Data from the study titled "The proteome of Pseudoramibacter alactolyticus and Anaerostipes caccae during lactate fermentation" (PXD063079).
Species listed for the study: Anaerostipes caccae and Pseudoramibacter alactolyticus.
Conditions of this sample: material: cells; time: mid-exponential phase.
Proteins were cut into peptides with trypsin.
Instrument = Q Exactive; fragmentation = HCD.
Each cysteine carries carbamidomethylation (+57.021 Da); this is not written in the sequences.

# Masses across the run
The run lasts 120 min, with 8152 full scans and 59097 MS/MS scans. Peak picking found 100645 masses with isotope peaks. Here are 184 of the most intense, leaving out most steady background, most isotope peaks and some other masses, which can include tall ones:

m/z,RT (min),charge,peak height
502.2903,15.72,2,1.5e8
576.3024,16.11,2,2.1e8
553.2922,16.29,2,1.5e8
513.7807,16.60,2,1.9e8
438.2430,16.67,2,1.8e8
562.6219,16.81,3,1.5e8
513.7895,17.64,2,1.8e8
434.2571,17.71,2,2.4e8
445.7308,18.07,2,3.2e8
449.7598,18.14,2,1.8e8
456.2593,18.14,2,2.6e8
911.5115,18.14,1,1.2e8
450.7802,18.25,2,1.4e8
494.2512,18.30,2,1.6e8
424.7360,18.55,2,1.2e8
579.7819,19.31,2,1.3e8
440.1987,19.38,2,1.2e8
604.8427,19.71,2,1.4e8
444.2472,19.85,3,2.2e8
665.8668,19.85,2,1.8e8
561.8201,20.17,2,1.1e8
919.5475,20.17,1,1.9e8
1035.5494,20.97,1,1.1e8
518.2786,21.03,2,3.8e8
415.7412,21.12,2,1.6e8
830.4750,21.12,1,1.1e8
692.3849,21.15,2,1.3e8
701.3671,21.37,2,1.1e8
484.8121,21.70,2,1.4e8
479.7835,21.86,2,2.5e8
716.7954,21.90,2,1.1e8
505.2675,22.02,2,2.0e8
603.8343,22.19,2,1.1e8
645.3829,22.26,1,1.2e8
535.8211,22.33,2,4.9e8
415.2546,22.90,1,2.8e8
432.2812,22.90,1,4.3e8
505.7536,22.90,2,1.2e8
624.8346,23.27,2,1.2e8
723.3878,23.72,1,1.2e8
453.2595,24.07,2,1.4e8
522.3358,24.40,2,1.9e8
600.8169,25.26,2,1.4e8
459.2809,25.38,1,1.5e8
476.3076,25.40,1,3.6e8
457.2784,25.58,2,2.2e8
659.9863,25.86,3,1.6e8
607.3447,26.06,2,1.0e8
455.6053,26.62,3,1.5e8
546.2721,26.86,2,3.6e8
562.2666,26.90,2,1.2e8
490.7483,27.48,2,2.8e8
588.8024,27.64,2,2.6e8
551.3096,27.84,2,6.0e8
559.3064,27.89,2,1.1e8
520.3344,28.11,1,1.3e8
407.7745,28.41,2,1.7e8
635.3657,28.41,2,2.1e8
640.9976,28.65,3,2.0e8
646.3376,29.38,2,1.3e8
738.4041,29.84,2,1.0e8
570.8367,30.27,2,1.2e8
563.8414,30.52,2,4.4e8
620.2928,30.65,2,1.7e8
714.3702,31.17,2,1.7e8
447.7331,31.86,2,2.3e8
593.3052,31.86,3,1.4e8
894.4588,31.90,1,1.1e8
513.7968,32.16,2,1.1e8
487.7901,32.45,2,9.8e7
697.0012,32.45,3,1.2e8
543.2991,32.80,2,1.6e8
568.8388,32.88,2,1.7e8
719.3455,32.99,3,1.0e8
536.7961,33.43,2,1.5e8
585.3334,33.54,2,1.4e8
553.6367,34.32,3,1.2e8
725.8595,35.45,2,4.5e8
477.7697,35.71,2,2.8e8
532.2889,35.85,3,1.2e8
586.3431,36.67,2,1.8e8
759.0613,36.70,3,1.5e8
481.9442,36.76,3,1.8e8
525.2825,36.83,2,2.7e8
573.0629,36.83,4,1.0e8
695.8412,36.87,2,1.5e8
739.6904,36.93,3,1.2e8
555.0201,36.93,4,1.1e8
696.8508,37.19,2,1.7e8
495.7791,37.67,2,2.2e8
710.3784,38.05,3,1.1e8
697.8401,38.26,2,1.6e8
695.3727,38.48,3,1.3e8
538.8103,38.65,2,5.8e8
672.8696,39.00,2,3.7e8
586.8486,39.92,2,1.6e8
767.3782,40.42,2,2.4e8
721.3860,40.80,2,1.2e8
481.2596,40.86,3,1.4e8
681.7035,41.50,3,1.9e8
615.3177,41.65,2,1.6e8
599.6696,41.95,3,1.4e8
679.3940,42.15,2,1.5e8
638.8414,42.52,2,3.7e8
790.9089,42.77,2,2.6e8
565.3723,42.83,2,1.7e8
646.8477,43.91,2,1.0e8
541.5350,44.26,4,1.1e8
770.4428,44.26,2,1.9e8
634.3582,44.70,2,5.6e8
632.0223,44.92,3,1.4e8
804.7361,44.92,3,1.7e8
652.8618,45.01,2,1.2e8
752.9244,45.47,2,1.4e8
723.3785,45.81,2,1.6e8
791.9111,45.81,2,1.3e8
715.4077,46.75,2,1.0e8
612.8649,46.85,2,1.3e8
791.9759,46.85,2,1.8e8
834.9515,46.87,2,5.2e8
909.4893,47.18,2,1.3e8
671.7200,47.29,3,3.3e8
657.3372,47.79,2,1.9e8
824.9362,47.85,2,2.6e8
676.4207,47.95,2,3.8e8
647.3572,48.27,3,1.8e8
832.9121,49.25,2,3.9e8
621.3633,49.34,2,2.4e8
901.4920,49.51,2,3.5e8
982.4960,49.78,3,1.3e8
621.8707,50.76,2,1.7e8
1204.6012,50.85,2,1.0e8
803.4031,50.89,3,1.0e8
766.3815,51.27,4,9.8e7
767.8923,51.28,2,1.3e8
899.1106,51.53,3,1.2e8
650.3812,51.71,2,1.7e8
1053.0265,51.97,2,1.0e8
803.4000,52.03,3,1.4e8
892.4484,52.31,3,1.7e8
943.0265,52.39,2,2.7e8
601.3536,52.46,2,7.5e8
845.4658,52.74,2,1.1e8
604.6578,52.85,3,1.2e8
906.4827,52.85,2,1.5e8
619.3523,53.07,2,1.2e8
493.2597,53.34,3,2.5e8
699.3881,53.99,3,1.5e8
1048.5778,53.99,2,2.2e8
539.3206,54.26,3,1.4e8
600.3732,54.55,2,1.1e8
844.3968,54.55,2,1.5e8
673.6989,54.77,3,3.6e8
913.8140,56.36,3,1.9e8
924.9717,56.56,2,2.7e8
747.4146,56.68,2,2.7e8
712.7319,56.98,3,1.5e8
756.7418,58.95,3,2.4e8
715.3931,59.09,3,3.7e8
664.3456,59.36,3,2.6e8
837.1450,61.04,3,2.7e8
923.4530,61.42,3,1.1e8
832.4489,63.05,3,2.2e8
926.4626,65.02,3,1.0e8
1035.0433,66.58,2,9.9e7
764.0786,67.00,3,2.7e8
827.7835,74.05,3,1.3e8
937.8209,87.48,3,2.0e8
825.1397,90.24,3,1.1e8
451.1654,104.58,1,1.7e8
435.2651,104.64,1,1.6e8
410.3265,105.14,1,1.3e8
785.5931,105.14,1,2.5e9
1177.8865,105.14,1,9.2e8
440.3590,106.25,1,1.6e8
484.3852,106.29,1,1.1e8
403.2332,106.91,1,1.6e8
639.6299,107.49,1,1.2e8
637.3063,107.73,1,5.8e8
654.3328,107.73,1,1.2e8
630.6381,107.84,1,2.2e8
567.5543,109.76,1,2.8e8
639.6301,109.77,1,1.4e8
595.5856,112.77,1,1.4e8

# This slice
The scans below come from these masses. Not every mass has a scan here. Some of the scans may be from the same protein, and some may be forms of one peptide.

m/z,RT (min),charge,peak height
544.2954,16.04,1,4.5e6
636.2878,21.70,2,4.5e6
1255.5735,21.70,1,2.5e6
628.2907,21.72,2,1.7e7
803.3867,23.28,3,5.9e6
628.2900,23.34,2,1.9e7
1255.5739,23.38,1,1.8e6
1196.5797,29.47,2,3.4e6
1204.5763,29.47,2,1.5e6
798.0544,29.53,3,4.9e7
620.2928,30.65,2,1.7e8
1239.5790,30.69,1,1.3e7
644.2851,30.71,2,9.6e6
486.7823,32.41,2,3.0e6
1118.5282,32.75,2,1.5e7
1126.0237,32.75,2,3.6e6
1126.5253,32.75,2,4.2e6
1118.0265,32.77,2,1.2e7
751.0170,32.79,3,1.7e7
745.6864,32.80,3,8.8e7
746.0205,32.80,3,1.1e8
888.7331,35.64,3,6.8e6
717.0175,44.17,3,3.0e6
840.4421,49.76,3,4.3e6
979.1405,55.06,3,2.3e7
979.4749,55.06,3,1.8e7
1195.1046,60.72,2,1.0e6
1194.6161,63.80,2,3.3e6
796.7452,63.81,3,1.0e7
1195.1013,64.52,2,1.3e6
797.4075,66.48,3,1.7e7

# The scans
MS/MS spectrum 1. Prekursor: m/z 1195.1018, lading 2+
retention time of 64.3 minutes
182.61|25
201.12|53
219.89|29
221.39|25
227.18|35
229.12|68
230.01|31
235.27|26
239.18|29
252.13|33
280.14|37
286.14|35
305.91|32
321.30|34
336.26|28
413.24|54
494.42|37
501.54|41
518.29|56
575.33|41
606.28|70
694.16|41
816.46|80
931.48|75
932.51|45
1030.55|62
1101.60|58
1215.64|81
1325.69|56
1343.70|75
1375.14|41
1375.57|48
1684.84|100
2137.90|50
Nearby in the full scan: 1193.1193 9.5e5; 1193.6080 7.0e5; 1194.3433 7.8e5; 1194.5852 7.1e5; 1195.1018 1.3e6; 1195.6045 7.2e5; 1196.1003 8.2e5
Sequence: DLVDYVNNIQNAVN(+0.98)GQIGNSLK [probable, 90%]
From: Pyruvate:ferredoxin oxidoreductase (nifJ, B0MBA7, Anaerostipes caccae)
Interpreted peaks: 518.29: y5, 816.46: y8, 931.48: y9, 1030.55: y10, 1101.60: y11, 1215.64: y12, 1343.70: y13, 1684.84: y16, 229.12: b2, 606.28: b5, 1325.69: y13-H2O, 201.12: a2, 286.14: int AVN(+0.98)

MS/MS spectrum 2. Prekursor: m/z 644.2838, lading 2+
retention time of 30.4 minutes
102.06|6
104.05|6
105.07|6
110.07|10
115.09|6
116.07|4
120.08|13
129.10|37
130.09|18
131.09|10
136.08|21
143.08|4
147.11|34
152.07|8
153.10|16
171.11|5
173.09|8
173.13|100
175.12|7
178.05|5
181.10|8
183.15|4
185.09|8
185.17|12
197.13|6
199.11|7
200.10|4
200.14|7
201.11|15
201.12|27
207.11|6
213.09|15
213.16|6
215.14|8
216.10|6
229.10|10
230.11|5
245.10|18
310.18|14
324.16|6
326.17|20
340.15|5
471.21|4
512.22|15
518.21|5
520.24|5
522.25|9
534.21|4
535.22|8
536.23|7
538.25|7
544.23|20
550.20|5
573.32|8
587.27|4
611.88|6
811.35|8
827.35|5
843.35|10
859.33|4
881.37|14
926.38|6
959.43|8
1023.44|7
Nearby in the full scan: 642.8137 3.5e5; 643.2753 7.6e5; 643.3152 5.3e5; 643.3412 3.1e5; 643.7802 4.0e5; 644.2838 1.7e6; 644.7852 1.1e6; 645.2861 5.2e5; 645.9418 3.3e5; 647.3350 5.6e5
Sequence: SLPM(+15.99)TGM(+31.99)PDYK [likely, 80%]
From: Pyruvate:ferredoxin oxidoreductase (nifJ, B0MBA7, Anaerostipes caccae), if the peptide is right
Interpreted peaks: 147.11: y1, 310.18: y2, 522.25: y4, 843.35: y7, 544.23: y9(2+), 201.12: b2, 129.10: y1-H2O, 130.09: y1-NH3, 1023.44: y9-CH4SO, 512.22: y9-CH4SO(2+), 535.22: y9-H2O(2+), 173.13: a2, 104.05: Imm-M, 136.08: Imm-Y

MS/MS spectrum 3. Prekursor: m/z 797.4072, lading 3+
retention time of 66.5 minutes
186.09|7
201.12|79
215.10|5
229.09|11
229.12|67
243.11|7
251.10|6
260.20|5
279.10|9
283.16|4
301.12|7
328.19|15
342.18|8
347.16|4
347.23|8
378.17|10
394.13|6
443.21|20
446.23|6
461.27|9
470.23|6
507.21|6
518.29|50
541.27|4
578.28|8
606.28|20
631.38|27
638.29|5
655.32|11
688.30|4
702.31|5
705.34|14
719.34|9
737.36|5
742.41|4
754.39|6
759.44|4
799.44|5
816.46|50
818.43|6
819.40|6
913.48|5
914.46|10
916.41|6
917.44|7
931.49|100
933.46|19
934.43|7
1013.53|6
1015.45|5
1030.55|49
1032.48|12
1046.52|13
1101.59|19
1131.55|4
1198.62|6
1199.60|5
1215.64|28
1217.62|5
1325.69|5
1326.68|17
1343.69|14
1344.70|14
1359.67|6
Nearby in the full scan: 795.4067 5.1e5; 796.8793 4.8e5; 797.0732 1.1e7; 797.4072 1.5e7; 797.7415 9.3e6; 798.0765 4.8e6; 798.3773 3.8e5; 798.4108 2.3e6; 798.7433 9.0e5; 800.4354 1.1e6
Sequence: DLVDYVNNIQNAVN(+0.98)GQIGNSLK isolated at M+1 [probable, 90%]
From: Pyruvate:ferredoxin oxidoreductase (nifJ, B0MBA7, Anaerostipes caccae)
Interpreted peaks: 260.20: y2, 347.23: y3, 461.27: y4, 518.29: y5, 631.38: y6, 759.44: y7, 816.46: y8, 931.49: y9, 1030.55: y10, 1101.59: y11, 1215.64: y12, 1343.69: y13, 229.12: b2, 328.19: b3, 443.21: b4, 606.28: b5, 705.34: b6, 819.40: b7, 1046.52: b9, 1359.67: b12, 742.41: y7-NH3, 799.44: y8-NH3, 913.48: y9-H2O, 914.46: y9-NH3, 1013.53: y10-NH3, 1198.62: y12-NH3, 1325.69: y13-H2O, 1326.68: y13-NH3, 916.41: b8-NH3, 201.12: a2, 578.28: a5, 186.09: int NA, 215.10: int VD, 229.09: int NN, 243.11: int QN, 251.10: int DY-CO, 279.10: int DY, 301.12: int N(+0.98)GQ, 342.18: int NNI, 378.17: int VDY, 470.23: int NNIQ, 1344.70: y13+i

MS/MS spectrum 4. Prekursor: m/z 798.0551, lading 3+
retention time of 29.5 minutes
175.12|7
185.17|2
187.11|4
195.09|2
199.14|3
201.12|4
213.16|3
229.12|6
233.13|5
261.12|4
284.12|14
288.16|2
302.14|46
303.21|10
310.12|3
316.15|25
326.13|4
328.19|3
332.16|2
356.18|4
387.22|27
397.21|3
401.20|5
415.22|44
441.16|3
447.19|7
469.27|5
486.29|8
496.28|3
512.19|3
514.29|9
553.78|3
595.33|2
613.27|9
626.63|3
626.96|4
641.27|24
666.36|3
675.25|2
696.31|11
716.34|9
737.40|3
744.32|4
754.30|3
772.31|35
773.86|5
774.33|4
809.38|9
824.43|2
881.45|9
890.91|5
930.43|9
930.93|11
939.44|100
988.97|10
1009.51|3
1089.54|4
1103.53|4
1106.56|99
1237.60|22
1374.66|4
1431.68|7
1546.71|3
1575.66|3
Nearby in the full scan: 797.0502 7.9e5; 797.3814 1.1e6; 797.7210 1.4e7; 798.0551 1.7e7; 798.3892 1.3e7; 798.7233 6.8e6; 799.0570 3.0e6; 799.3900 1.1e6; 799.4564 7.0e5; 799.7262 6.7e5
Sequence: VSDLVPYADGHMPQGSAAYEKR isolated at M+1 [confident, 99%]
From: Pyruvate:ferredoxin oxidoreductase (nifJ, B0MBA7, Anaerostipes caccae)
Interpreted peaks: 175.12: y1, 303.21: y2, 595.33: y4, 666.36: y5, 737.40: y6, 824.43: y7, 881.45: y8, 1009.51: y9, 1106.56: y10, 553.78: y10(2+), 1237.60: y11, 1374.66: y12, 1431.68: y13, 716.34: y13(2+), 1546.71: y14, 773.86: y14(2+), 809.38: y15(2+), 890.91: y16(2+), 939.44: y17(2+), 988.97: y18(2+), 187.11: b2, 302.14: b3, 415.22: b4, 514.29: b5, 1089.54: y10-NH3, 930.43: y17-H2O(2+), 930.93: y17-NH3(2+), 284.12: b3-H2O, 397.21: b4-H2O, 496.28: b5-H2O, 387.22: a4, 486.29: a5, 185.17: int LV-CO, 195.09: int GH, 201.12: int DL-CO, 213.16: int LV, 229.12: int DL, 233.13: int PY-CO, 261.12: int PY, 310.12: int DGH, 316.15: int SDL, 326.13: int GHM, 328.19: int DLV, 332.16: int PYA, 441.16: int DGHM, 447.19: int PYAD, 641.27: int PYADGH

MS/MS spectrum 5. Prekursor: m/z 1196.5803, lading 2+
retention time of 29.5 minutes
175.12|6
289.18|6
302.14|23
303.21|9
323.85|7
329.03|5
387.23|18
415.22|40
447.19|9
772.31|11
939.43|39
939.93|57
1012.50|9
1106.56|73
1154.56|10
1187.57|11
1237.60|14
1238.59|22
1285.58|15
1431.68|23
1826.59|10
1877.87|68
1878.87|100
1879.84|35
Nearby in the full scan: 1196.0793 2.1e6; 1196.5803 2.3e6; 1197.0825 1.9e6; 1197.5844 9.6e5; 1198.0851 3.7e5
Sequence: VSDLVPYADGHMPQGSAAYEKR isolated at M+1 [probable, 90%]
From: Pyruvate:ferredoxin oxidoreductase (nifJ, B0MBA7, Anaerostipes caccae)
Interpreted peaks: 175.12: y1, 303.21: y2, 1106.56: y10, 1237.60: y11, 1431.68: y13, 1877.87: y17, 939.43: y17(2+), 302.14: b3, 415.22: b4, 1154.56: b11, 1285.58: b12, 387.23: a4, 1187.57: parent-NH3(2+), 447.19: int PYAD, 939.93: y17(2+)+i, 1878.87: y17+i

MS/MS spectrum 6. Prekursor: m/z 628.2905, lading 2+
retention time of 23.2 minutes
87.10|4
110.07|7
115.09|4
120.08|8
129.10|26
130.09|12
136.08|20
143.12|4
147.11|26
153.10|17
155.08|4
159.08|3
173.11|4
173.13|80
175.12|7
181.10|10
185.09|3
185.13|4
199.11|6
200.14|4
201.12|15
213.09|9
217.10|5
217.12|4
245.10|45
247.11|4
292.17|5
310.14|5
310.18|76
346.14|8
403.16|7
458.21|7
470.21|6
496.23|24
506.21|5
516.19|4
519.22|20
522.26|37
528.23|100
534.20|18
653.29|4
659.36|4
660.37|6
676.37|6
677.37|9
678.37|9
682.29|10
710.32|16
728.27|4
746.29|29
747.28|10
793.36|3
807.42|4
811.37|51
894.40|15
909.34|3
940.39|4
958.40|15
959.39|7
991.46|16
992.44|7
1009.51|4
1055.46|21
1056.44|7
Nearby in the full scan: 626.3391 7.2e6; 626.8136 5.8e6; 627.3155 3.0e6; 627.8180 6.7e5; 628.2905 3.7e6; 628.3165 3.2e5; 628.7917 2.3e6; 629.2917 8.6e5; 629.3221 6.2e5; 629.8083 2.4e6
Sequence: SLPM(+15.99)TGMPDYK [confident, 99%]
From: Pyruvate:ferredoxin oxidoreductase (nifJ, B0MBA7, Anaerostipes caccae)
Interpreted peaks: 147.11: y1, 310.18: y2, 522.26: y4, 710.32: y6, 811.37: y7, 958.40: y8, 1055.46: y9, 528.23: y9(2+), 201.12: b2, 129.10: y1-H2O, 130.09: y1-NH3, 292.17: y2-H2O, 793.36: y7-H2O, 894.40: y8-CH4SO, 940.39: y8-H2O, 991.46: y9-CH4SO, 496.23: y9-CH4SO(2+), 519.22: y9-H2O(2+), 173.13: a2, 159.08: int TG, 185.09: int PD-CO, 213.09: int PD, 217.10: int PM(+15.99)-CO, 245.10: int PM(+15.99), 346.14: int PM(+15.99)T, 403.16: int PM(+15.99)TG, 534.20: int PM(+15.99)TGM, 136.08: Imm-Y

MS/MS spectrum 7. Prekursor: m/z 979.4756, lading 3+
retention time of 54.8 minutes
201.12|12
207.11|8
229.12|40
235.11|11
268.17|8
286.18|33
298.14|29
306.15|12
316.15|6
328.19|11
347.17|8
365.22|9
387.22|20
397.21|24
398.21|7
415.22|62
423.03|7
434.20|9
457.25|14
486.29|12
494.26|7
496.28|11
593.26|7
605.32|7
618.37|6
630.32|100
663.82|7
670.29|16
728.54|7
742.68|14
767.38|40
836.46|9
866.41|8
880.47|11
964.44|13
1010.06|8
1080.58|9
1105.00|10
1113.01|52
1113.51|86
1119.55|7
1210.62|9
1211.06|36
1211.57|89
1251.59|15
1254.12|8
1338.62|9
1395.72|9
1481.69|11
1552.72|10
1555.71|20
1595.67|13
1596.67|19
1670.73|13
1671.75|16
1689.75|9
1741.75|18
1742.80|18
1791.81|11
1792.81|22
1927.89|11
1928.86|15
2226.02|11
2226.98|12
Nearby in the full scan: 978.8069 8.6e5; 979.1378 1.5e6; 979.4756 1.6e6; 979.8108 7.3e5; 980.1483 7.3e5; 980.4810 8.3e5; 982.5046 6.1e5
Sequence: SVVEVPVPAEWADCGEESLLHPVSGDR isolated at M+2 [confident, 99%]
From: Pyruvate:ferredoxin oxidoreductase (nifJ, B0MBA7, Anaerostipes caccae)
Interpreted peaks: 347.17: y3, 434.20: y4, 630.32: y6, 767.38: y7, 880.47: y8, 1080.58: y10, 605.32: y11(2+), 1555.71: y14, 1670.73: y15, 964.44: y17(2+), 1113.01: y20(2+), 1211.06: y22(2+), 286.18: b3, 415.22: b4, 1251.59: y23-H2O(2+), 268.17: b3-H2O, 397.21: b4-H2O, 496.28: b5-H2O, 387.22: a4, 201.12: int SL, 229.12: int VE, 298.14: int PAE, 328.19: int VVE, 365.22: int PVPA, 494.26: int PVPAE, 670.29: int PAEWAD, 1113.51: y20(2+)+i, 1211.57: y22(2+)+i

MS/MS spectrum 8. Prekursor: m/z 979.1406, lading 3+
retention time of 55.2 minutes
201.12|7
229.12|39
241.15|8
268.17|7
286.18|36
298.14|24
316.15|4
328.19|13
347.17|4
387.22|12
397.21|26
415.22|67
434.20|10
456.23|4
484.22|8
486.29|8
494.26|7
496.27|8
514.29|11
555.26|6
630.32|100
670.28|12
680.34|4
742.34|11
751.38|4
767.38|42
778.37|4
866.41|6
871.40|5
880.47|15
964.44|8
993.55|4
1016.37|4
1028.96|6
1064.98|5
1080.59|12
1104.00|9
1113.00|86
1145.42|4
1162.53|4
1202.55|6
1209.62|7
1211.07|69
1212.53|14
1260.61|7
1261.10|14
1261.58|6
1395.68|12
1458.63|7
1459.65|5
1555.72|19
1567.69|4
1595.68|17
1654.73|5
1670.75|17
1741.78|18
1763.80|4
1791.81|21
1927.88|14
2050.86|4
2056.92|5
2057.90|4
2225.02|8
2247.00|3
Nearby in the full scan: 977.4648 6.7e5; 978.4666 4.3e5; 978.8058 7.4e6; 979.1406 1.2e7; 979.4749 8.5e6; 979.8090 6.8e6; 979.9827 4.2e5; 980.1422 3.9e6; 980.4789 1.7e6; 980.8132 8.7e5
Sequence: SVVEVPVPAEWADCGEESLLHPVSGDR isolated at M+1 [confident, 99%]
From: Pyruvate:ferredoxin oxidoreductase (nifJ, B0MBA7, Anaerostipes caccae)
Interpreted peaks: 347.17: y3, 434.20: y4, 630.32: y6, 767.38: y7, 880.47: y8, 993.55: y9, 1080.59: y10, 1209.62: y11, 1395.68: y13, 1555.72: y14, 778.37: y14(2+), 1670.75: y15, 1741.78: y16, 871.40: y16(2+), 1927.88: y17, 964.44: y17(2+), 2056.92: y18, 1028.96: y18(2+), 2225.02: y20, 1113.00: y20(2+), 1162.53: y21(2+), 1211.07: y22(2+), 1260.61: y23(2+), 286.18: b3, 415.22: b4, 514.29: b5, 1104.00: y20-H2O(2+), 1202.55: y22-NH3(2+), 268.17: b3-H2O, 397.21: b4-H2O, 496.27: b5-H2O, 387.22: a4, 486.29: a5, 201.12: int SL, 229.12: int VE, 298.14: int PAE, 328.19: int VVE, 484.22: int PAEW, 494.26: int PVPAE, 555.26: int PAEWA, 670.28: int PAEWAD, 680.34: int PVPAEW

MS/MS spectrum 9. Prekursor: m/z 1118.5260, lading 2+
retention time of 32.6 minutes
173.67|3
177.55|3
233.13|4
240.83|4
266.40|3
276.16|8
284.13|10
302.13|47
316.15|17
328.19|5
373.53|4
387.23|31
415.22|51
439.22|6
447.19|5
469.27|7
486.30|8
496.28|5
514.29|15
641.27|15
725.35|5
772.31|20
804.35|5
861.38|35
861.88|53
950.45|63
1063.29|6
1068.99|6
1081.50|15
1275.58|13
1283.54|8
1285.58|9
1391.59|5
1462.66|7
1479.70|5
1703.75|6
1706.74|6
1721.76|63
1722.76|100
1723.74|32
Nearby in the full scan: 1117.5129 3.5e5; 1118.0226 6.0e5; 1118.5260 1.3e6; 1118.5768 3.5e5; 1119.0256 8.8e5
Sequence: VSDLVPYADGHMPQGSAAYEK isolated at M+1 [probable, 90%]
From: Pyruvate:ferredoxin oxidoreductase (nifJ, B0MBA7, Anaerostipes caccae)
Interpreted peaks: 276.16: y2, 439.22: y3, 725.35: y7, 950.45: y9, 1081.50: y10, 1275.58: y12, 1721.76: y16, 861.38: y16(2+), 302.13: b3, 415.22: b4, 514.29: b5, 1285.58: b12, 804.35: y15-NH3(2+), 1703.75: y16-H2O, 284.13: b3-H2O, 496.28: b5-H2O, 387.23: a4, 316.15: int SDL, 328.19: int DLV, 447.19: int PYAD, 641.27: int PYADGH, 861.88: y16(2+)+i, 1722.76: y16+i

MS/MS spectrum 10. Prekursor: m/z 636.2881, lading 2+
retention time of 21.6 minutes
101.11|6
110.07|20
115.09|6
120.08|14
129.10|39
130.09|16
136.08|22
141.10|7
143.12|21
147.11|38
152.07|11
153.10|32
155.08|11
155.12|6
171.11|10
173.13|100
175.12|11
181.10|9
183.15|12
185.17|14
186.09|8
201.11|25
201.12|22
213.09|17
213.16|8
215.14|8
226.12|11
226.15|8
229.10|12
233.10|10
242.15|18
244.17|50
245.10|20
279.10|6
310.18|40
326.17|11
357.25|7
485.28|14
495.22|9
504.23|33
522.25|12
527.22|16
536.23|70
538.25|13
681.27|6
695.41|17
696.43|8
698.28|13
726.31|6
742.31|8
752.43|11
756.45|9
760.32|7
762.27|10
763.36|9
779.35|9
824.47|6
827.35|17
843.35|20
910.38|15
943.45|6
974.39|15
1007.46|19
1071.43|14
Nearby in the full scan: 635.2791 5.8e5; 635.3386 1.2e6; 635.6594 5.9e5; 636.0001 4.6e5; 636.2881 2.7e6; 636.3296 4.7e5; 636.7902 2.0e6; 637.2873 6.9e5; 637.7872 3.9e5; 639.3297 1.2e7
Compared with scan 6, the neutral mass is about 16.00 Da heavier. The peaks in common include that scan's b2, y1, y2 and y4. Moved by the same mass, divided by the ion's charge: scan 6's y6 to 726.31, y7 to 827.35, y8 to 974.39, y9 to 1071.43, y9(2+) to 536.23.
Sequence: SLPM(+15.99)TGM(+15.99)PDYK [confident, 99%]
From: Pyruvate:ferredoxin oxidoreductase (nifJ, B0MBA7, Anaerostipes caccae)
Interpreted peaks: 147.11: y1, 310.18: y2, 522.25: y4, 726.31: y6, 827.35: y7, 974.39: y8, 1071.43: y9, 536.23: y9(2+), 201.12: b2, 129.10: y1-H2O, 130.09: y1-NH3, 527.22: y9-H2O(2+), 173.13: a2, 136.08: Imm-Y

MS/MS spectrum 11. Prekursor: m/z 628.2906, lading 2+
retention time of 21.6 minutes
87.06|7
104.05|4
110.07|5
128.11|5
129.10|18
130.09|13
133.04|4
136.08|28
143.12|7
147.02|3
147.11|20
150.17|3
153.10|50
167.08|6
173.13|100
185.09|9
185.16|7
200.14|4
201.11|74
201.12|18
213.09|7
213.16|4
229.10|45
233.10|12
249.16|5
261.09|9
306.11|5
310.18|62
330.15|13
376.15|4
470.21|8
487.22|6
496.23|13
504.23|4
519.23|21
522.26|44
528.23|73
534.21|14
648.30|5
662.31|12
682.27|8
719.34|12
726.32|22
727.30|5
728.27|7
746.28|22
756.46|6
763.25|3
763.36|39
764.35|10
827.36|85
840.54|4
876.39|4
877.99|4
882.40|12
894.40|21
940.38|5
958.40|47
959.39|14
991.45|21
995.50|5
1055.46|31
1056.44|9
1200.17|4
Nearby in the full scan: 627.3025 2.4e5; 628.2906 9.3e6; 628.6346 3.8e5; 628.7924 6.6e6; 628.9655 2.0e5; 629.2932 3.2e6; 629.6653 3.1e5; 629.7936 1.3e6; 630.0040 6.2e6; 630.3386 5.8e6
Same precursor as scan 6, but 2 min earlier. A modification may sit on another residue here, which would move the fragments between the two sites. Shared peaks include that scan's b2, y1, y2, y4, y8, y9 and y9(2+).
Sequence: SLPMTGM(+15.99)PDYK [confident, 99%]
From: Pyruvate:ferredoxin oxidoreductase (nifJ, B0MBA7, Anaerostipes caccae)
Interpreted peaks: 147.11: y1, 310.18: y2, 522.26: y4, 726.32: y6, 827.36: y7, 958.40: y8, 1055.46: y9, 528.23: y9(2+), 201.12: b2, 129.10: y1-H2O, 130.09: y1-NH3, 662.31: y6-CH4SO, 763.36: y7-CH4SO, 894.40: y8-CH4SO, 496.23: y9-CH4SO(2+), 519.23: y9-H2O(2+), 882.40: b9-CH4SO, 173.13: a2, 185.09: int PD-CO, 201.11: int PM-CO, 213.09: int PD, 229.10: int PM, 233.10: int MT, 306.11: int TGM(+15.99), 330.15: int PMT, 376.15: int PDY, 534.21: int PMTGM(+15.99), 104.05: Imm-M, 136.08: Imm-Y

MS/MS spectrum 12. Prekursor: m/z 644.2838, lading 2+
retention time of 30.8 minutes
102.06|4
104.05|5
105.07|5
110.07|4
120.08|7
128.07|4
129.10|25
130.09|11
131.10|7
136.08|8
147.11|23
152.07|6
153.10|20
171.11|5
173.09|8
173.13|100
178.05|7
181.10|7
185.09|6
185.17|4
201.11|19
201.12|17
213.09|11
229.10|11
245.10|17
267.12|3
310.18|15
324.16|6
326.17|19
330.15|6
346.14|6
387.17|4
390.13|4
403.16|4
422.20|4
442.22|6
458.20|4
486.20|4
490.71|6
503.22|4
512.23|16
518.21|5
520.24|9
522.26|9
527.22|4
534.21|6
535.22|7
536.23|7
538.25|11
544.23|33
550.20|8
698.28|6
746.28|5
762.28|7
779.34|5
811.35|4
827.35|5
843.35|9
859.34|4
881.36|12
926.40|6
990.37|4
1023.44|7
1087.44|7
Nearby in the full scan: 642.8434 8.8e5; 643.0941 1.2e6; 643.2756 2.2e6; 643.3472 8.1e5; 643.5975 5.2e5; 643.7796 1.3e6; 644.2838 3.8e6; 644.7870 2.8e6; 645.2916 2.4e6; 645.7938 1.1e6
Compared with scan 10, this peptide measures about 15.99 Da heavier. Recurring here: scan 10's b2, y1, y2 and y4. Shifted by that mass, divided by the ion's charge: scan 10's y7 to 843.35, y9 to 1087.44, y9(2+) to 544.23.
Sequence: SLPM(+15.99)TGM(+31.99)PDYK [likely, 80%]; SLPMTGM(+31.99)P(+15.99)DYK [unlikely, 5%]
From: Pyruvate:ferredoxin oxidoreductase (nifJ, B0MBA7, Anaerostipes caccae)
Interpreted peaks, taking the likeliest candidate: 147.11: y1, 310.18: y2, 522.26: y4, 843.35: y7, 1087.44: y9, 544.23: y9(2+), 201.12: b2, 129.10: y1-H2O, 130.09: y1-NH3, 1023.44: y9-CH4SO, 512.23: y9-CH4SO(2+), 535.22: y9-H2O(2+), 173.13: a2, 346.14: int PM(+15.99)T, 403.16: int PM(+15.99)TG, 104.05: Imm-M, 136.08: Imm-Y

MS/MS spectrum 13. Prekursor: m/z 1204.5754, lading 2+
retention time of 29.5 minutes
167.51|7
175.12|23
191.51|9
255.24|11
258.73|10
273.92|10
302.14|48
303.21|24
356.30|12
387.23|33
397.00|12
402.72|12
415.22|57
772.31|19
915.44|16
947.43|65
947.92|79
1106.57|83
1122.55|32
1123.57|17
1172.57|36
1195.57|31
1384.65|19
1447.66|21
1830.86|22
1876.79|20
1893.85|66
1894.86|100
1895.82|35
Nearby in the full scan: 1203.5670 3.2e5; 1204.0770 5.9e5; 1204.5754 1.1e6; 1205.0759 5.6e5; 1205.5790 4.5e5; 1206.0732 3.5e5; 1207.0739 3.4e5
Sequence: VSDLVPYADGHM(+15.99)PQGSAAYEKR isolated at M+1 [likely, 80%]; VSDLVPYADGH(+15.99)MPQGSAAYEKR isolated at M+1 [unlikely, 10%]
From: Pyruvate:ferredoxin oxidoreductase (nifJ, B0MBA7, Anaerostipes caccae)
Interpreted peaks, taking the likeliest candidate: 175.12: y1, 303.21: y2, 1106.57: y10, 1893.85: y17, 947.43: y17(2+), 302.14: b3, 415.22: b4, 915.44: y17-CH4SO(2+), 387.23: a4, 1195.57: parent-NH3(2+), 1894.86: y17+i

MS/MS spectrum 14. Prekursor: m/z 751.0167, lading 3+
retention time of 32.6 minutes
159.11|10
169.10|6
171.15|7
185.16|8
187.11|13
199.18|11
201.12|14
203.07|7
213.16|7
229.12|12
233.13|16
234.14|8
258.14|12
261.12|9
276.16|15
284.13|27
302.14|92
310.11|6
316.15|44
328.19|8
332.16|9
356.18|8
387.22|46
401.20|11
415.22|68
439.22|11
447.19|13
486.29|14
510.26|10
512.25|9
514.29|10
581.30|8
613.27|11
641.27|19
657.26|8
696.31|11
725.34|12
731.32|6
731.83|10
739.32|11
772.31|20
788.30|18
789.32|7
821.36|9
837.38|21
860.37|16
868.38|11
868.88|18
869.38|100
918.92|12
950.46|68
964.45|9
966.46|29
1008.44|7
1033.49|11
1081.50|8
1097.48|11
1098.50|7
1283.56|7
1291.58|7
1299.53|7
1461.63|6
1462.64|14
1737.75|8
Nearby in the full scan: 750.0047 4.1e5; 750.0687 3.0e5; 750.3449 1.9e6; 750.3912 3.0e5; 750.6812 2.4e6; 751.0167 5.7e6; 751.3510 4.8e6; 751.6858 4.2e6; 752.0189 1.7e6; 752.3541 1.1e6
Sequence: VSDLVPYADGHM(+15.99)PQGSAAYEK [confident, 98%]
From: Pyruvate:ferredoxin oxidoreductase (nifJ, B0MBA7, Anaerostipes caccae)
Interpreted peaks: 276.16: y2, 439.22: y3, 510.26: y4, 581.30: y5, 725.34: y7, 950.46: y9, 1097.48: y10, 1291.58: y12, 739.32: y14(2+), 1737.75: y16, 869.38: y16(2+), 918.92: y17(2+), 187.11: b2, 302.14: b3, 415.22: b4, 514.29: b5, 258.14: y2-H2O, 1033.49: y10-CH4SO, 837.38: y16-CH4SO(2+), 860.37: y16-H2O(2+), 966.46: y18-H2O(2+), 169.10: b2-H2O, 284.13: b3-H2O, 1283.56: b12-H2O, 159.11: a2, 387.22: a4, 486.29: a5, 185.16: int LV-CO, 201.12: int DL-CO, 203.07: int SD, 213.16: int LV, 229.12: int DL, 233.13: int PY-CO, 261.12: int PY, 310.11: int DGH, 316.15: int SDL, 328.19: int DLV, 332.16: int PYA, 447.19: int PYAD, 512.25: int PQGSAA, 641.27: int PYADGH

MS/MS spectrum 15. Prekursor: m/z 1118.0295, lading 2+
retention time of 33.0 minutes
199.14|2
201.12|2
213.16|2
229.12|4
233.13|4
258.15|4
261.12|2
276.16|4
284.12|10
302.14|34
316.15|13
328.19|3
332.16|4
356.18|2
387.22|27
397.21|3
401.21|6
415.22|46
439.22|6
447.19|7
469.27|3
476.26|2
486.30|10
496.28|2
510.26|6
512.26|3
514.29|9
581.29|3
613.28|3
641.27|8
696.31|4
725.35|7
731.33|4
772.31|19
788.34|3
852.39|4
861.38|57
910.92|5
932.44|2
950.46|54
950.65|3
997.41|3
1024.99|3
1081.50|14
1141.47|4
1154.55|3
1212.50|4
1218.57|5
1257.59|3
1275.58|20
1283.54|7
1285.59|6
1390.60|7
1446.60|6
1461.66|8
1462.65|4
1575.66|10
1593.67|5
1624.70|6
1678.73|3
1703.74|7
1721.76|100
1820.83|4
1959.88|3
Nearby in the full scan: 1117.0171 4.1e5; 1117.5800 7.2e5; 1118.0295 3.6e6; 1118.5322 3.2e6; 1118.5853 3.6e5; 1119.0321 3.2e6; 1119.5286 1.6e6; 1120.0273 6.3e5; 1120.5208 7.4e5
Against scan 14, the neutral mass is about 15.98 Da lighter. The peaks in common include scan 14's b4, b5, y2, y3, y4, y5, y7 and y9. Moved by the same mass, divided by the ion's charge: scan 14's y10 to 1081.50, y12 to 1275.58, y14(2+) to 731.33, y16 to 1721.76, y16(2+) to 861.38.
Sequence: VSDLVPYADGHMPQGSAAYEK [confident, 99%]
From: Pyruvate:ferredoxin oxidoreductase (nifJ, B0MBA7, Anaerostipes caccae)
Interpreted peaks: 276.16: y2, 439.22: y3, 510.26: y4, 581.29: y5, 725.35: y7, 950.46: y9, 1081.50: y10, 1218.57: y11, 1275.58: y12, 1390.60: y13, 731.33: y14(2+), 1624.70: y15, 1721.76: y16, 861.38: y16(2+), 1820.83: y17, 910.92: y17(2+), 302.14: b3, 415.22: b4, 514.29: b5, 1154.55: b11, 1285.59: b12, 1959.88: b19, 258.15: y2-H2O, 1703.74: y16-H2O, 852.39: y16-H2O(2+), 284.12: b3-H2O, 397.21: b4-H2O, 496.28: b5-H2O, 387.22: a4, 486.30: a5, 1257.59: a12, 201.12: int DL-CO, 213.16: int LV, 229.12: int DL, 233.13: int PY-CO, 261.12: int PY, 316.15: int SDL, 328.19: int DLV, 332.16: int PYA, 447.19: int PYAD, 641.27: int PYADGH

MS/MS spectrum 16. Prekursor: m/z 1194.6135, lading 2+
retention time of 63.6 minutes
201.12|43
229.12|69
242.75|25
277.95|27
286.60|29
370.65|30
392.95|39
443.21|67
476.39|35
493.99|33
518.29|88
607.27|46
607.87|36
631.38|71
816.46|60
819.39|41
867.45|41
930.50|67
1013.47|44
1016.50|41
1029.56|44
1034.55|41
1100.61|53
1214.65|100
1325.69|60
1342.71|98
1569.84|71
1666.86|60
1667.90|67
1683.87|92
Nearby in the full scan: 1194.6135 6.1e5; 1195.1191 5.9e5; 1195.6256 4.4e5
Against scan 1, this peptide measures about 0.98 Da lighter. Shared peaks include scan 1's b2, y5 and y8. Shifted by that mass: that scan's y9 to 930.50, y10 to 1029.56, y11 to 1100.61, y12 to 1214.65, y13 to 1342.71.
Sequence: DLVDYVNNIQNAVNGQIGNSLK [confident, 99%]
From: Pyruvate:ferredoxin oxidoreductase (nifJ, B0MBA7, Anaerostipes caccae)
Interpreted peaks: 518.29: y5, 631.38: y6, 816.46: y8, 930.50: y9, 1029.56: y10, 1100.61: y11, 1214.65: y12, 1342.71: y13, 1569.84: y15, 1683.87: y16, 229.12: b2, 443.21: b4, 819.39: b7, 1325.69: y13-NH3, 1666.86: y16-NH3, 201.12: a2

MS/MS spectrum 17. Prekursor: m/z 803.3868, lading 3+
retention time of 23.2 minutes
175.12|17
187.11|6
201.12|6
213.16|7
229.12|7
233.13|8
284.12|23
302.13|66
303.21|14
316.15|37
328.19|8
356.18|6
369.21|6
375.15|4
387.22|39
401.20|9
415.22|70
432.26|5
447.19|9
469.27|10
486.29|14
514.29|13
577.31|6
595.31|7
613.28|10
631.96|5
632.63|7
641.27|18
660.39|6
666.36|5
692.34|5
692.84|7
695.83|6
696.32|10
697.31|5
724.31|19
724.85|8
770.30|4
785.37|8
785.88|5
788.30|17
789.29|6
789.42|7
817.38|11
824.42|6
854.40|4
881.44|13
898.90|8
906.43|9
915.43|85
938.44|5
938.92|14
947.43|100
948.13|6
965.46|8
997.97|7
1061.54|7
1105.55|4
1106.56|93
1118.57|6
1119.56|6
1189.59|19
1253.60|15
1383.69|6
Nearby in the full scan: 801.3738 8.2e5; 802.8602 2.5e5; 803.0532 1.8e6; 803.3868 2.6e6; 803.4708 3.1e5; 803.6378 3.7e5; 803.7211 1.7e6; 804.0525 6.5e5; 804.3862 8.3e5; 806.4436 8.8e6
Sequence: VSDLVPYADGHM(+15.99)PQGSAAYEKR isolated at M+1 [confident, 98%]
From: Pyruvate:ferredoxin oxidoreductase (nifJ, B0MBA7, Anaerostipes caccae)
Interpreted peaks: 175.12: y1, 303.21: y2, 432.26: y3, 595.31: y4, 666.36: y5, 824.42: y7, 881.44: y8, 1106.56: y10, 1253.60: y11, 695.83: y12(2+), 817.38: y15(2+), 898.90: y16(2+), 947.43: y17(2+), 187.11: b2, 302.13: b3, 415.22: b4, 514.29: b5, 577.31: y4-H2O, 1189.59: y11-CH4SO, 915.43: y17-CH4SO(2+), 938.44: y17-H2O(2+), 938.92: y17-NH3(2+), 284.12: b3-H2O, 387.22: a4, 486.29: a5, 201.12: int DL-CO, 213.16: int LV, 229.12: int DL, 316.15: int SDL, 328.19: int DLV, 447.19: int PYAD, 641.27: int PYADGH

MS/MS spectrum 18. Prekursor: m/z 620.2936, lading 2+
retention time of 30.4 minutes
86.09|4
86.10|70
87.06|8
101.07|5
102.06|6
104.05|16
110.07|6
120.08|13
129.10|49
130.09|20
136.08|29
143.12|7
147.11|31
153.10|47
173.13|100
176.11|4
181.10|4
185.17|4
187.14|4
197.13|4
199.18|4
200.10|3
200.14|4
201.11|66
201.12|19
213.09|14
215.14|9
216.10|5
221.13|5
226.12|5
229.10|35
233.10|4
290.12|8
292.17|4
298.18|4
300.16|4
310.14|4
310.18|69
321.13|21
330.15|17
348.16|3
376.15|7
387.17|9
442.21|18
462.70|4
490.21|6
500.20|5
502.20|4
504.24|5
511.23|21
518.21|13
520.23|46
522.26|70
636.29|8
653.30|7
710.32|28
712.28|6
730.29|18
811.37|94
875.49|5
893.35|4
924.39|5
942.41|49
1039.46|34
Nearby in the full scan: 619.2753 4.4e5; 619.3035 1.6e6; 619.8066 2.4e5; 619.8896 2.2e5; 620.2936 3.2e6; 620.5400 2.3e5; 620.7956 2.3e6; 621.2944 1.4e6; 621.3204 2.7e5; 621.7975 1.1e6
Against scan 6, the neutral mass is about 15.99 Da lighter. The peaks in common include that scan's b2, y1, y2, y4, y6 and y7. Shifted by that mass, divided by the ion's charge: that scan's y8 to 942.41, y9 to 1039.46, y9(2+) to 520.23.
Sequence: SLPMTGMPDYK [confident, 99%]
From: Pyruvate:ferredoxin oxidoreductase (nifJ, B0MBA7, Anaerostipes caccae)
Interpreted peaks: 147.11: y1, 310.18: y2, 522.26: y4, 653.30: y5, 710.32: y6, 811.37: y7, 942.41: y8, 1039.46: y9, 520.23: y9(2+), 201.12: b2, 298.18: b3, 129.10: y1-H2O, 130.09: y1-NH3, 292.17: y2-H2O, 504.24: y4-H2O, 924.39: y8-H2O, 462.70: y8-H2O(2+), 511.23: y9-H2O(2+), 173.13: a2, 201.11: int PM-CO, 213.09: int PD, 229.10: int PM, 233.10: int MT, 290.12: int MTG, 330.15: int PMT, 376.15: int PDY, 387.17: int PMTG, 518.21: int PMTGM, 86.10: Imm-L/I, 104.05: Imm-M, 136.08: Imm-Y

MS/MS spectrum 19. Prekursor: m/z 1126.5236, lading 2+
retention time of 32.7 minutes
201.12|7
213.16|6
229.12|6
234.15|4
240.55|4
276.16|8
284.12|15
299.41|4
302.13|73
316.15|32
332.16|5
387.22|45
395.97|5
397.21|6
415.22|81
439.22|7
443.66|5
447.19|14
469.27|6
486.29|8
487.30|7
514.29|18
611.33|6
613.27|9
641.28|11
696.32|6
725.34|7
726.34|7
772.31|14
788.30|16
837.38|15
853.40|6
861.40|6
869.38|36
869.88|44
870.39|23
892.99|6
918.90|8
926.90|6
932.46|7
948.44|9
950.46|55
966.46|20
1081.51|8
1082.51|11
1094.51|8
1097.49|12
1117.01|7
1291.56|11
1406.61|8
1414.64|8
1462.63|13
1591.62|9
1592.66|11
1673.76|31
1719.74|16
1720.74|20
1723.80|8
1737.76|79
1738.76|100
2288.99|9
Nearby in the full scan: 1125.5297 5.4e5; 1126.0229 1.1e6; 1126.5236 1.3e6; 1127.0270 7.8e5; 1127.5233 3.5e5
Sequence: VSDLVPYADGHM(+15.99)PQGSAAYEK isolated at M+1 [probable, 95%]
From: Pyruvate:ferredoxin oxidoreductase (nifJ, B0MBA7, Anaerostipes caccae)
Interpreted peaks: 276.16: y2, 439.22: y3, 725.34: y7, 853.40: y8, 950.46: y9, 1097.49: y10, 1291.56: y12, 1406.61: y13, 1737.76: y16, 869.38: y16(2+), 918.90: y17(2+), 302.13: b3, 415.22: b4, 514.29: b5, 611.33: b6, 932.46: y9-H2O, 1673.76: y16-CH4SO, 1719.74: y16-H2O, 1720.74: y16-NH3, 837.38: y16-CH4SO(2+), 966.46: y18-H2O(2+), 284.12: b3-H2O, 397.21: b4-H2O, 1723.80: b17-H2O, 387.22: a4, 486.29: a5, 1117.01: parent-H2O(2+), 201.12: int DL-CO, 213.16: int LV, 229.12: int DL, 316.15: int SDL, 332.16: int PYA, 447.19: int PYAD, 869.88: y16(2+)+i, 1738.76: y16+i

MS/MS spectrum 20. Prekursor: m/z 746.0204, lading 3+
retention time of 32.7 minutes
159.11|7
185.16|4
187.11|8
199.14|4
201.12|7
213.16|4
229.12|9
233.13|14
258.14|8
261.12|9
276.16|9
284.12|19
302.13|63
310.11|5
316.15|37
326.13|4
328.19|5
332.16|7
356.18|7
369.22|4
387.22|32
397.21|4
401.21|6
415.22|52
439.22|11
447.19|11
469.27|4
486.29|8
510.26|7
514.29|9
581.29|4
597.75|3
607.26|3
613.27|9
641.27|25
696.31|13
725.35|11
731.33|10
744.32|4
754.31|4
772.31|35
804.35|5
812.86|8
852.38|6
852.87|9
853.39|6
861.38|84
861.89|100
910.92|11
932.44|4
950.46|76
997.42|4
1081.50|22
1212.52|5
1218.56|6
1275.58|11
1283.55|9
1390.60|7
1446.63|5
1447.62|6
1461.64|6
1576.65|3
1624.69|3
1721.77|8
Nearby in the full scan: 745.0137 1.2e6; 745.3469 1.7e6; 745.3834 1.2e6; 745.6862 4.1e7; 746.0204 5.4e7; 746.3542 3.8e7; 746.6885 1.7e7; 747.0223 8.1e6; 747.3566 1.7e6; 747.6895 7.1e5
Sequence: VSDLVPYADGHMPQGSAAYEK isolated at M+1 [confident, 99%]
From: Pyruvate:ferredoxin oxidoreductase (nifJ, B0MBA7, Anaerostipes caccae)
Interpreted peaks: 276.16: y2, 439.22: y3, 510.26: y4, 581.29: y5, 725.35: y7, 950.46: y9, 1081.50: y10, 1218.56: y11, 1275.58: y12, 1390.60: y13, 1461.64: y14, 731.33: y14(2+), 812.86: y15(2+), 1721.77: y16, 861.38: y16(2+), 910.92: y17(2+), 187.11: b2, 302.13: b3, 415.22: b4, 514.29: b5, 258.14: y2-H2O, 932.44: y9-H2O, 852.38: y16-H2O(2+), 852.87: y16-NH3(2+), 284.12: b3-H2O, 397.21: b4-H2O, 159.11: a2, 387.22: a4, 486.29: a5, 185.16: int LV-CO, 201.12: int DL-CO, 213.16: int LV, 229.12: int DL, 233.13: int PY-CO, 261.12: int PY, 310.11: int DGH, 316.15: int SDL, 326.13: int GHM, 328.19: int DLV, 332.16: int PYA, 447.19: int PYAD, 641.27: int PYADGH, 861.89: y16(2+)+i

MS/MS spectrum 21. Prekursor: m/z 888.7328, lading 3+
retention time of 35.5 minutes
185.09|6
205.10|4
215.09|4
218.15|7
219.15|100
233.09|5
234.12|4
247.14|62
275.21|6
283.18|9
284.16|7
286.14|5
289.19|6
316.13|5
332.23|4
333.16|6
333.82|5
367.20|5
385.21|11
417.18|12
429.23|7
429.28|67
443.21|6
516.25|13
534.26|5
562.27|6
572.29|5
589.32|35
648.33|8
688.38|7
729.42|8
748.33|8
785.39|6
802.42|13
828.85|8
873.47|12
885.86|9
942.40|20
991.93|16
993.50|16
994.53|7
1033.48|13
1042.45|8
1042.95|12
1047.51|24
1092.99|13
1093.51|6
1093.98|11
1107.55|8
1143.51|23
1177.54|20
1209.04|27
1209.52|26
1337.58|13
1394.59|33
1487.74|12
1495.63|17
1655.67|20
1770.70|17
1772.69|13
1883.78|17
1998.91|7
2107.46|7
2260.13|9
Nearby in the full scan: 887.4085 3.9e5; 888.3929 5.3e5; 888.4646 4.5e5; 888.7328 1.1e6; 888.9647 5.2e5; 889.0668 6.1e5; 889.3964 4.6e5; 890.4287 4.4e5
Sequence: FVMTTTVLDCTGCGSCANVCPGKK isolated at M+1 [confident, 99%]
From: Pyruvate:ferredoxin oxidoreductase (nifJ, B0MBA7, Anaerostipes caccae)
Interpreted peaks: 275.21: y2, 332.23: y3, 429.28: y4, 589.32: y5, 688.38: y6, 802.42: y7, 873.47: y8, 1033.48: y9, 1177.54: y11, 1337.58: y12, 1394.59: y13, 1495.63: y14, 748.33: y14(2+), 1655.67: y15, 1770.70: y16, 885.86: y16(2+), 1883.78: y17, 942.40: y17(2+), 991.93: y18(2+), 1042.45: y19(2+), 1092.99: y20(2+), 1143.51: y21(2+), 1209.04: y22(2+), 247.14: b2, 572.29: y5-NH3, 785.39: y7-NH3, 562.27: b5-H2O, 1772.69: b16-H2O, 219.15: a2, 205.10: int MT-CO, 215.09: int MT-H2O, 233.09: int MT, 283.18: int PGK, 443.21: int CPGK, 1042.95: y19(2+)+i

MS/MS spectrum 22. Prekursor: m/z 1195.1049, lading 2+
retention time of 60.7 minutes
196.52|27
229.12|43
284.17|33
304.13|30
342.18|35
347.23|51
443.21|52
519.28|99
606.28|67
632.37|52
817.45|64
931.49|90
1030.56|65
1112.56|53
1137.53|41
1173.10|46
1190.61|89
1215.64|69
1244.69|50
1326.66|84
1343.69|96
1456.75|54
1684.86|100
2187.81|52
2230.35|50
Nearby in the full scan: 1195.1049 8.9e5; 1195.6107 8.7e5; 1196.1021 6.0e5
The same precursor as scan 1, but 4 min earlier. A modification may sit on another residue here, which would move the fragments between the two sites. The peaks in common include scan 1's b2, b5, y9, y10, y12, y13 and y16.
Sequence: DLVDYVNNIQNAVNGQIGN(+0.98)SLK [confident, 98%]
From: Pyruvate:ferredoxin oxidoreductase (nifJ, B0MBA7, Anaerostipes caccae)
Interpreted peaks: 347.23: y3, 519.28: y5, 632.37: y6, 817.45: y8, 931.49: y9, 1030.56: y10, 1215.64: y12, 1343.69: y13, 1684.86: y16, 229.12: b2, 443.21: b4, 606.28: b5, 1326.66: y13-NH3, 342.18: int NNI

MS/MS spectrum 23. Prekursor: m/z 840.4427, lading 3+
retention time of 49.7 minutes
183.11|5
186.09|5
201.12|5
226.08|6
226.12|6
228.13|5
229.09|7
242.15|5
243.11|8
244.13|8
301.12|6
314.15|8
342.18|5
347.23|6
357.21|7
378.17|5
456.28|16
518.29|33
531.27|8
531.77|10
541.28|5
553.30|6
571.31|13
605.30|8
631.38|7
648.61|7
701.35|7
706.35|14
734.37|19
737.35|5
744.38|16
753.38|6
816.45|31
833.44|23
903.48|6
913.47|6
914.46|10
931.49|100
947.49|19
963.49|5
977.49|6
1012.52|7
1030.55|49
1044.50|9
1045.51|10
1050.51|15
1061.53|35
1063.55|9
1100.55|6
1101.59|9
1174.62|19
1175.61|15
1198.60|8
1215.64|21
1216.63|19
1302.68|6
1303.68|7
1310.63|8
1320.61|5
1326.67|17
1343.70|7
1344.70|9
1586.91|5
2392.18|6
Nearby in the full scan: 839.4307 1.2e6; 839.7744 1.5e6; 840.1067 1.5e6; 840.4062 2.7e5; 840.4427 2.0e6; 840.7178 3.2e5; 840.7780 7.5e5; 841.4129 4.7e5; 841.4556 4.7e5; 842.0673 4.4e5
Sequence: KDLVDYVNNIQNAVN(+0.98)GQIGNSLK isolated at M+2 [probable, 90%]
From: Pyruvate:ferredoxin oxidoreductase (nifJ, B0MBA7, Anaerostipes caccae)
Interpreted peaks: 347.23: y3, 518.29: y5, 631.38: y6, 816.45: y8, 931.49: y9, 1030.55: y10, 1101.59: y11, 1215.64: y12, 1343.70: y13, 244.13: b2, 357.21: b3, 456.28: b4, 571.31: b5, 734.37: b6, 833.44: b7, 947.49: b8, 1061.53: b9, 531.27: b9(2+), 1174.62: b10, 1302.68: b11, 744.38: b13(2+), 913.47: y9-H2O, 914.46: y9-NH3, 1198.60: y12-NH3, 1326.67: y13-NH3, 226.12: b2-H2O, 553.30: b5-H2O, 1044.50: b9-NH3, 183.11: int SL-H2O, 186.09: int NA, 201.12: int SL, 228.13: int NI, 229.09: int NN, 242.15: int IQ, 243.11: int QN, 301.12: int N(+0.98)GQ, 314.15: int QNA, 342.18: int NNI, 378.17: int VDY, 531.77: b9(2+)+i, 1045.51: b9-NH3+i, 1303.68: b11+i, 1344.70: y13+i

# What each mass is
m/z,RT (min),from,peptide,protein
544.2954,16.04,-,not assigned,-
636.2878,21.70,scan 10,SLPM(+15.99)TGM(+15.99)PDYK,nifJ
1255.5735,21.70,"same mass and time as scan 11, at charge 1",SLPMTGM(+15.99)PDYK,nifJ
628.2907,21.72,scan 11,SLPMTGM(+15.99)PDYK,nifJ
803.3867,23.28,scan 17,VSDLVPYADGHM(+15.99)PQGSAAYEKR isolated at M+1,nifJ
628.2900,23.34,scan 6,SLPM(+15.99)TGMPDYK,nifJ
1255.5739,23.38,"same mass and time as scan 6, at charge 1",SLPM(+15.99)TGMPDYK,nifJ
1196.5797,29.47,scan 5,VSDLVPYADGHMPQGSAAYEKR isolated at M+1,nifJ
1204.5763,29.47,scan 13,VSDLVPYADGHM(+15.99)PQGSAAYEKR isolated at M+1 (site uncertain),nifJ
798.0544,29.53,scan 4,VSDLVPYADGHMPQGSAAYEKR isolated at M+1,nifJ
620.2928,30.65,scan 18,SLPMTGMPDYK,nifJ
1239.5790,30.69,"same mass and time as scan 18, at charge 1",SLPMTGMPDYK,nifJ
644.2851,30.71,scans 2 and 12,SLPM(+15.99)TGM(+31.99)PDYK (uncertain),"nifJ, if the peptide is right"
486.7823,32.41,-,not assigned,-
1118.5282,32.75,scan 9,VSDLVPYADGHMPQGSAAYEK isolated at M+1,nifJ
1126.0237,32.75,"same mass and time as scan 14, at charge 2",VSDLVPYADGHM(+15.99)PQGSAAYEK,nifJ
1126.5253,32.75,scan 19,VSDLVPYADGHM(+15.99)PQGSAAYEK isolated at M+1,nifJ
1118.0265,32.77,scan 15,VSDLVPYADGHMPQGSAAYEK,nifJ
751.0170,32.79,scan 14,VSDLVPYADGHM(+15.99)PQGSAAYEK,nifJ
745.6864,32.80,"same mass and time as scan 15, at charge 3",VSDLVPYADGHMPQGSAAYEK,nifJ
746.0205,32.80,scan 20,VSDLVPYADGHMPQGSAAYEK isolated at M+1,nifJ
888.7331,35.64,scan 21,FVMTTTVLDCTGCGSCANVCPGKK isolated at M+1,nifJ
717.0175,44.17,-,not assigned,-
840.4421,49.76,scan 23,KDLVDYVNNIQNAVN(+0.98)GQIGNSLK isolated at M+2,nifJ
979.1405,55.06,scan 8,SVVEVPVPAEWADCGEESLLHPVSGDR isolated at M+1,nifJ
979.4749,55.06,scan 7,SVVEVPVPAEWADCGEESLLHPVSGDR isolated at M+2,nifJ
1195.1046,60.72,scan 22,DLVDYVNNIQNAVNGQIGN(+0.98)SLK,nifJ
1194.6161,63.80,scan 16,DLVDYVNNIQNAVNGQIGNSLK,nifJ
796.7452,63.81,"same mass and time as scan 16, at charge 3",DLVDYVNNIQNAVNGQIGNSLK,nifJ
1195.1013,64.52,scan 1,DLVDYVNNIQNAVN(+0.98)GQIGNSLK,nifJ
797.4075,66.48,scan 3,DLVDYVNNIQNAVN(+0.98)GQIGNSLK isolated at M+1,nifJ

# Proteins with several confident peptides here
- Scans 1, 3, 4, 5, 6, 7, 8, 9, 10, 11, 12, 13, 14, 15, 16, 17, 18, 19, 20, 21, 22 and 23: 7 peptides of Pyruvate:ferredoxin oxidoreductase (nifJ, B0MBA7, Anaerostipes caccae). These scans cover residues 607-678 and 726-760 of its 1174 residues. Scan 2 may belong here too.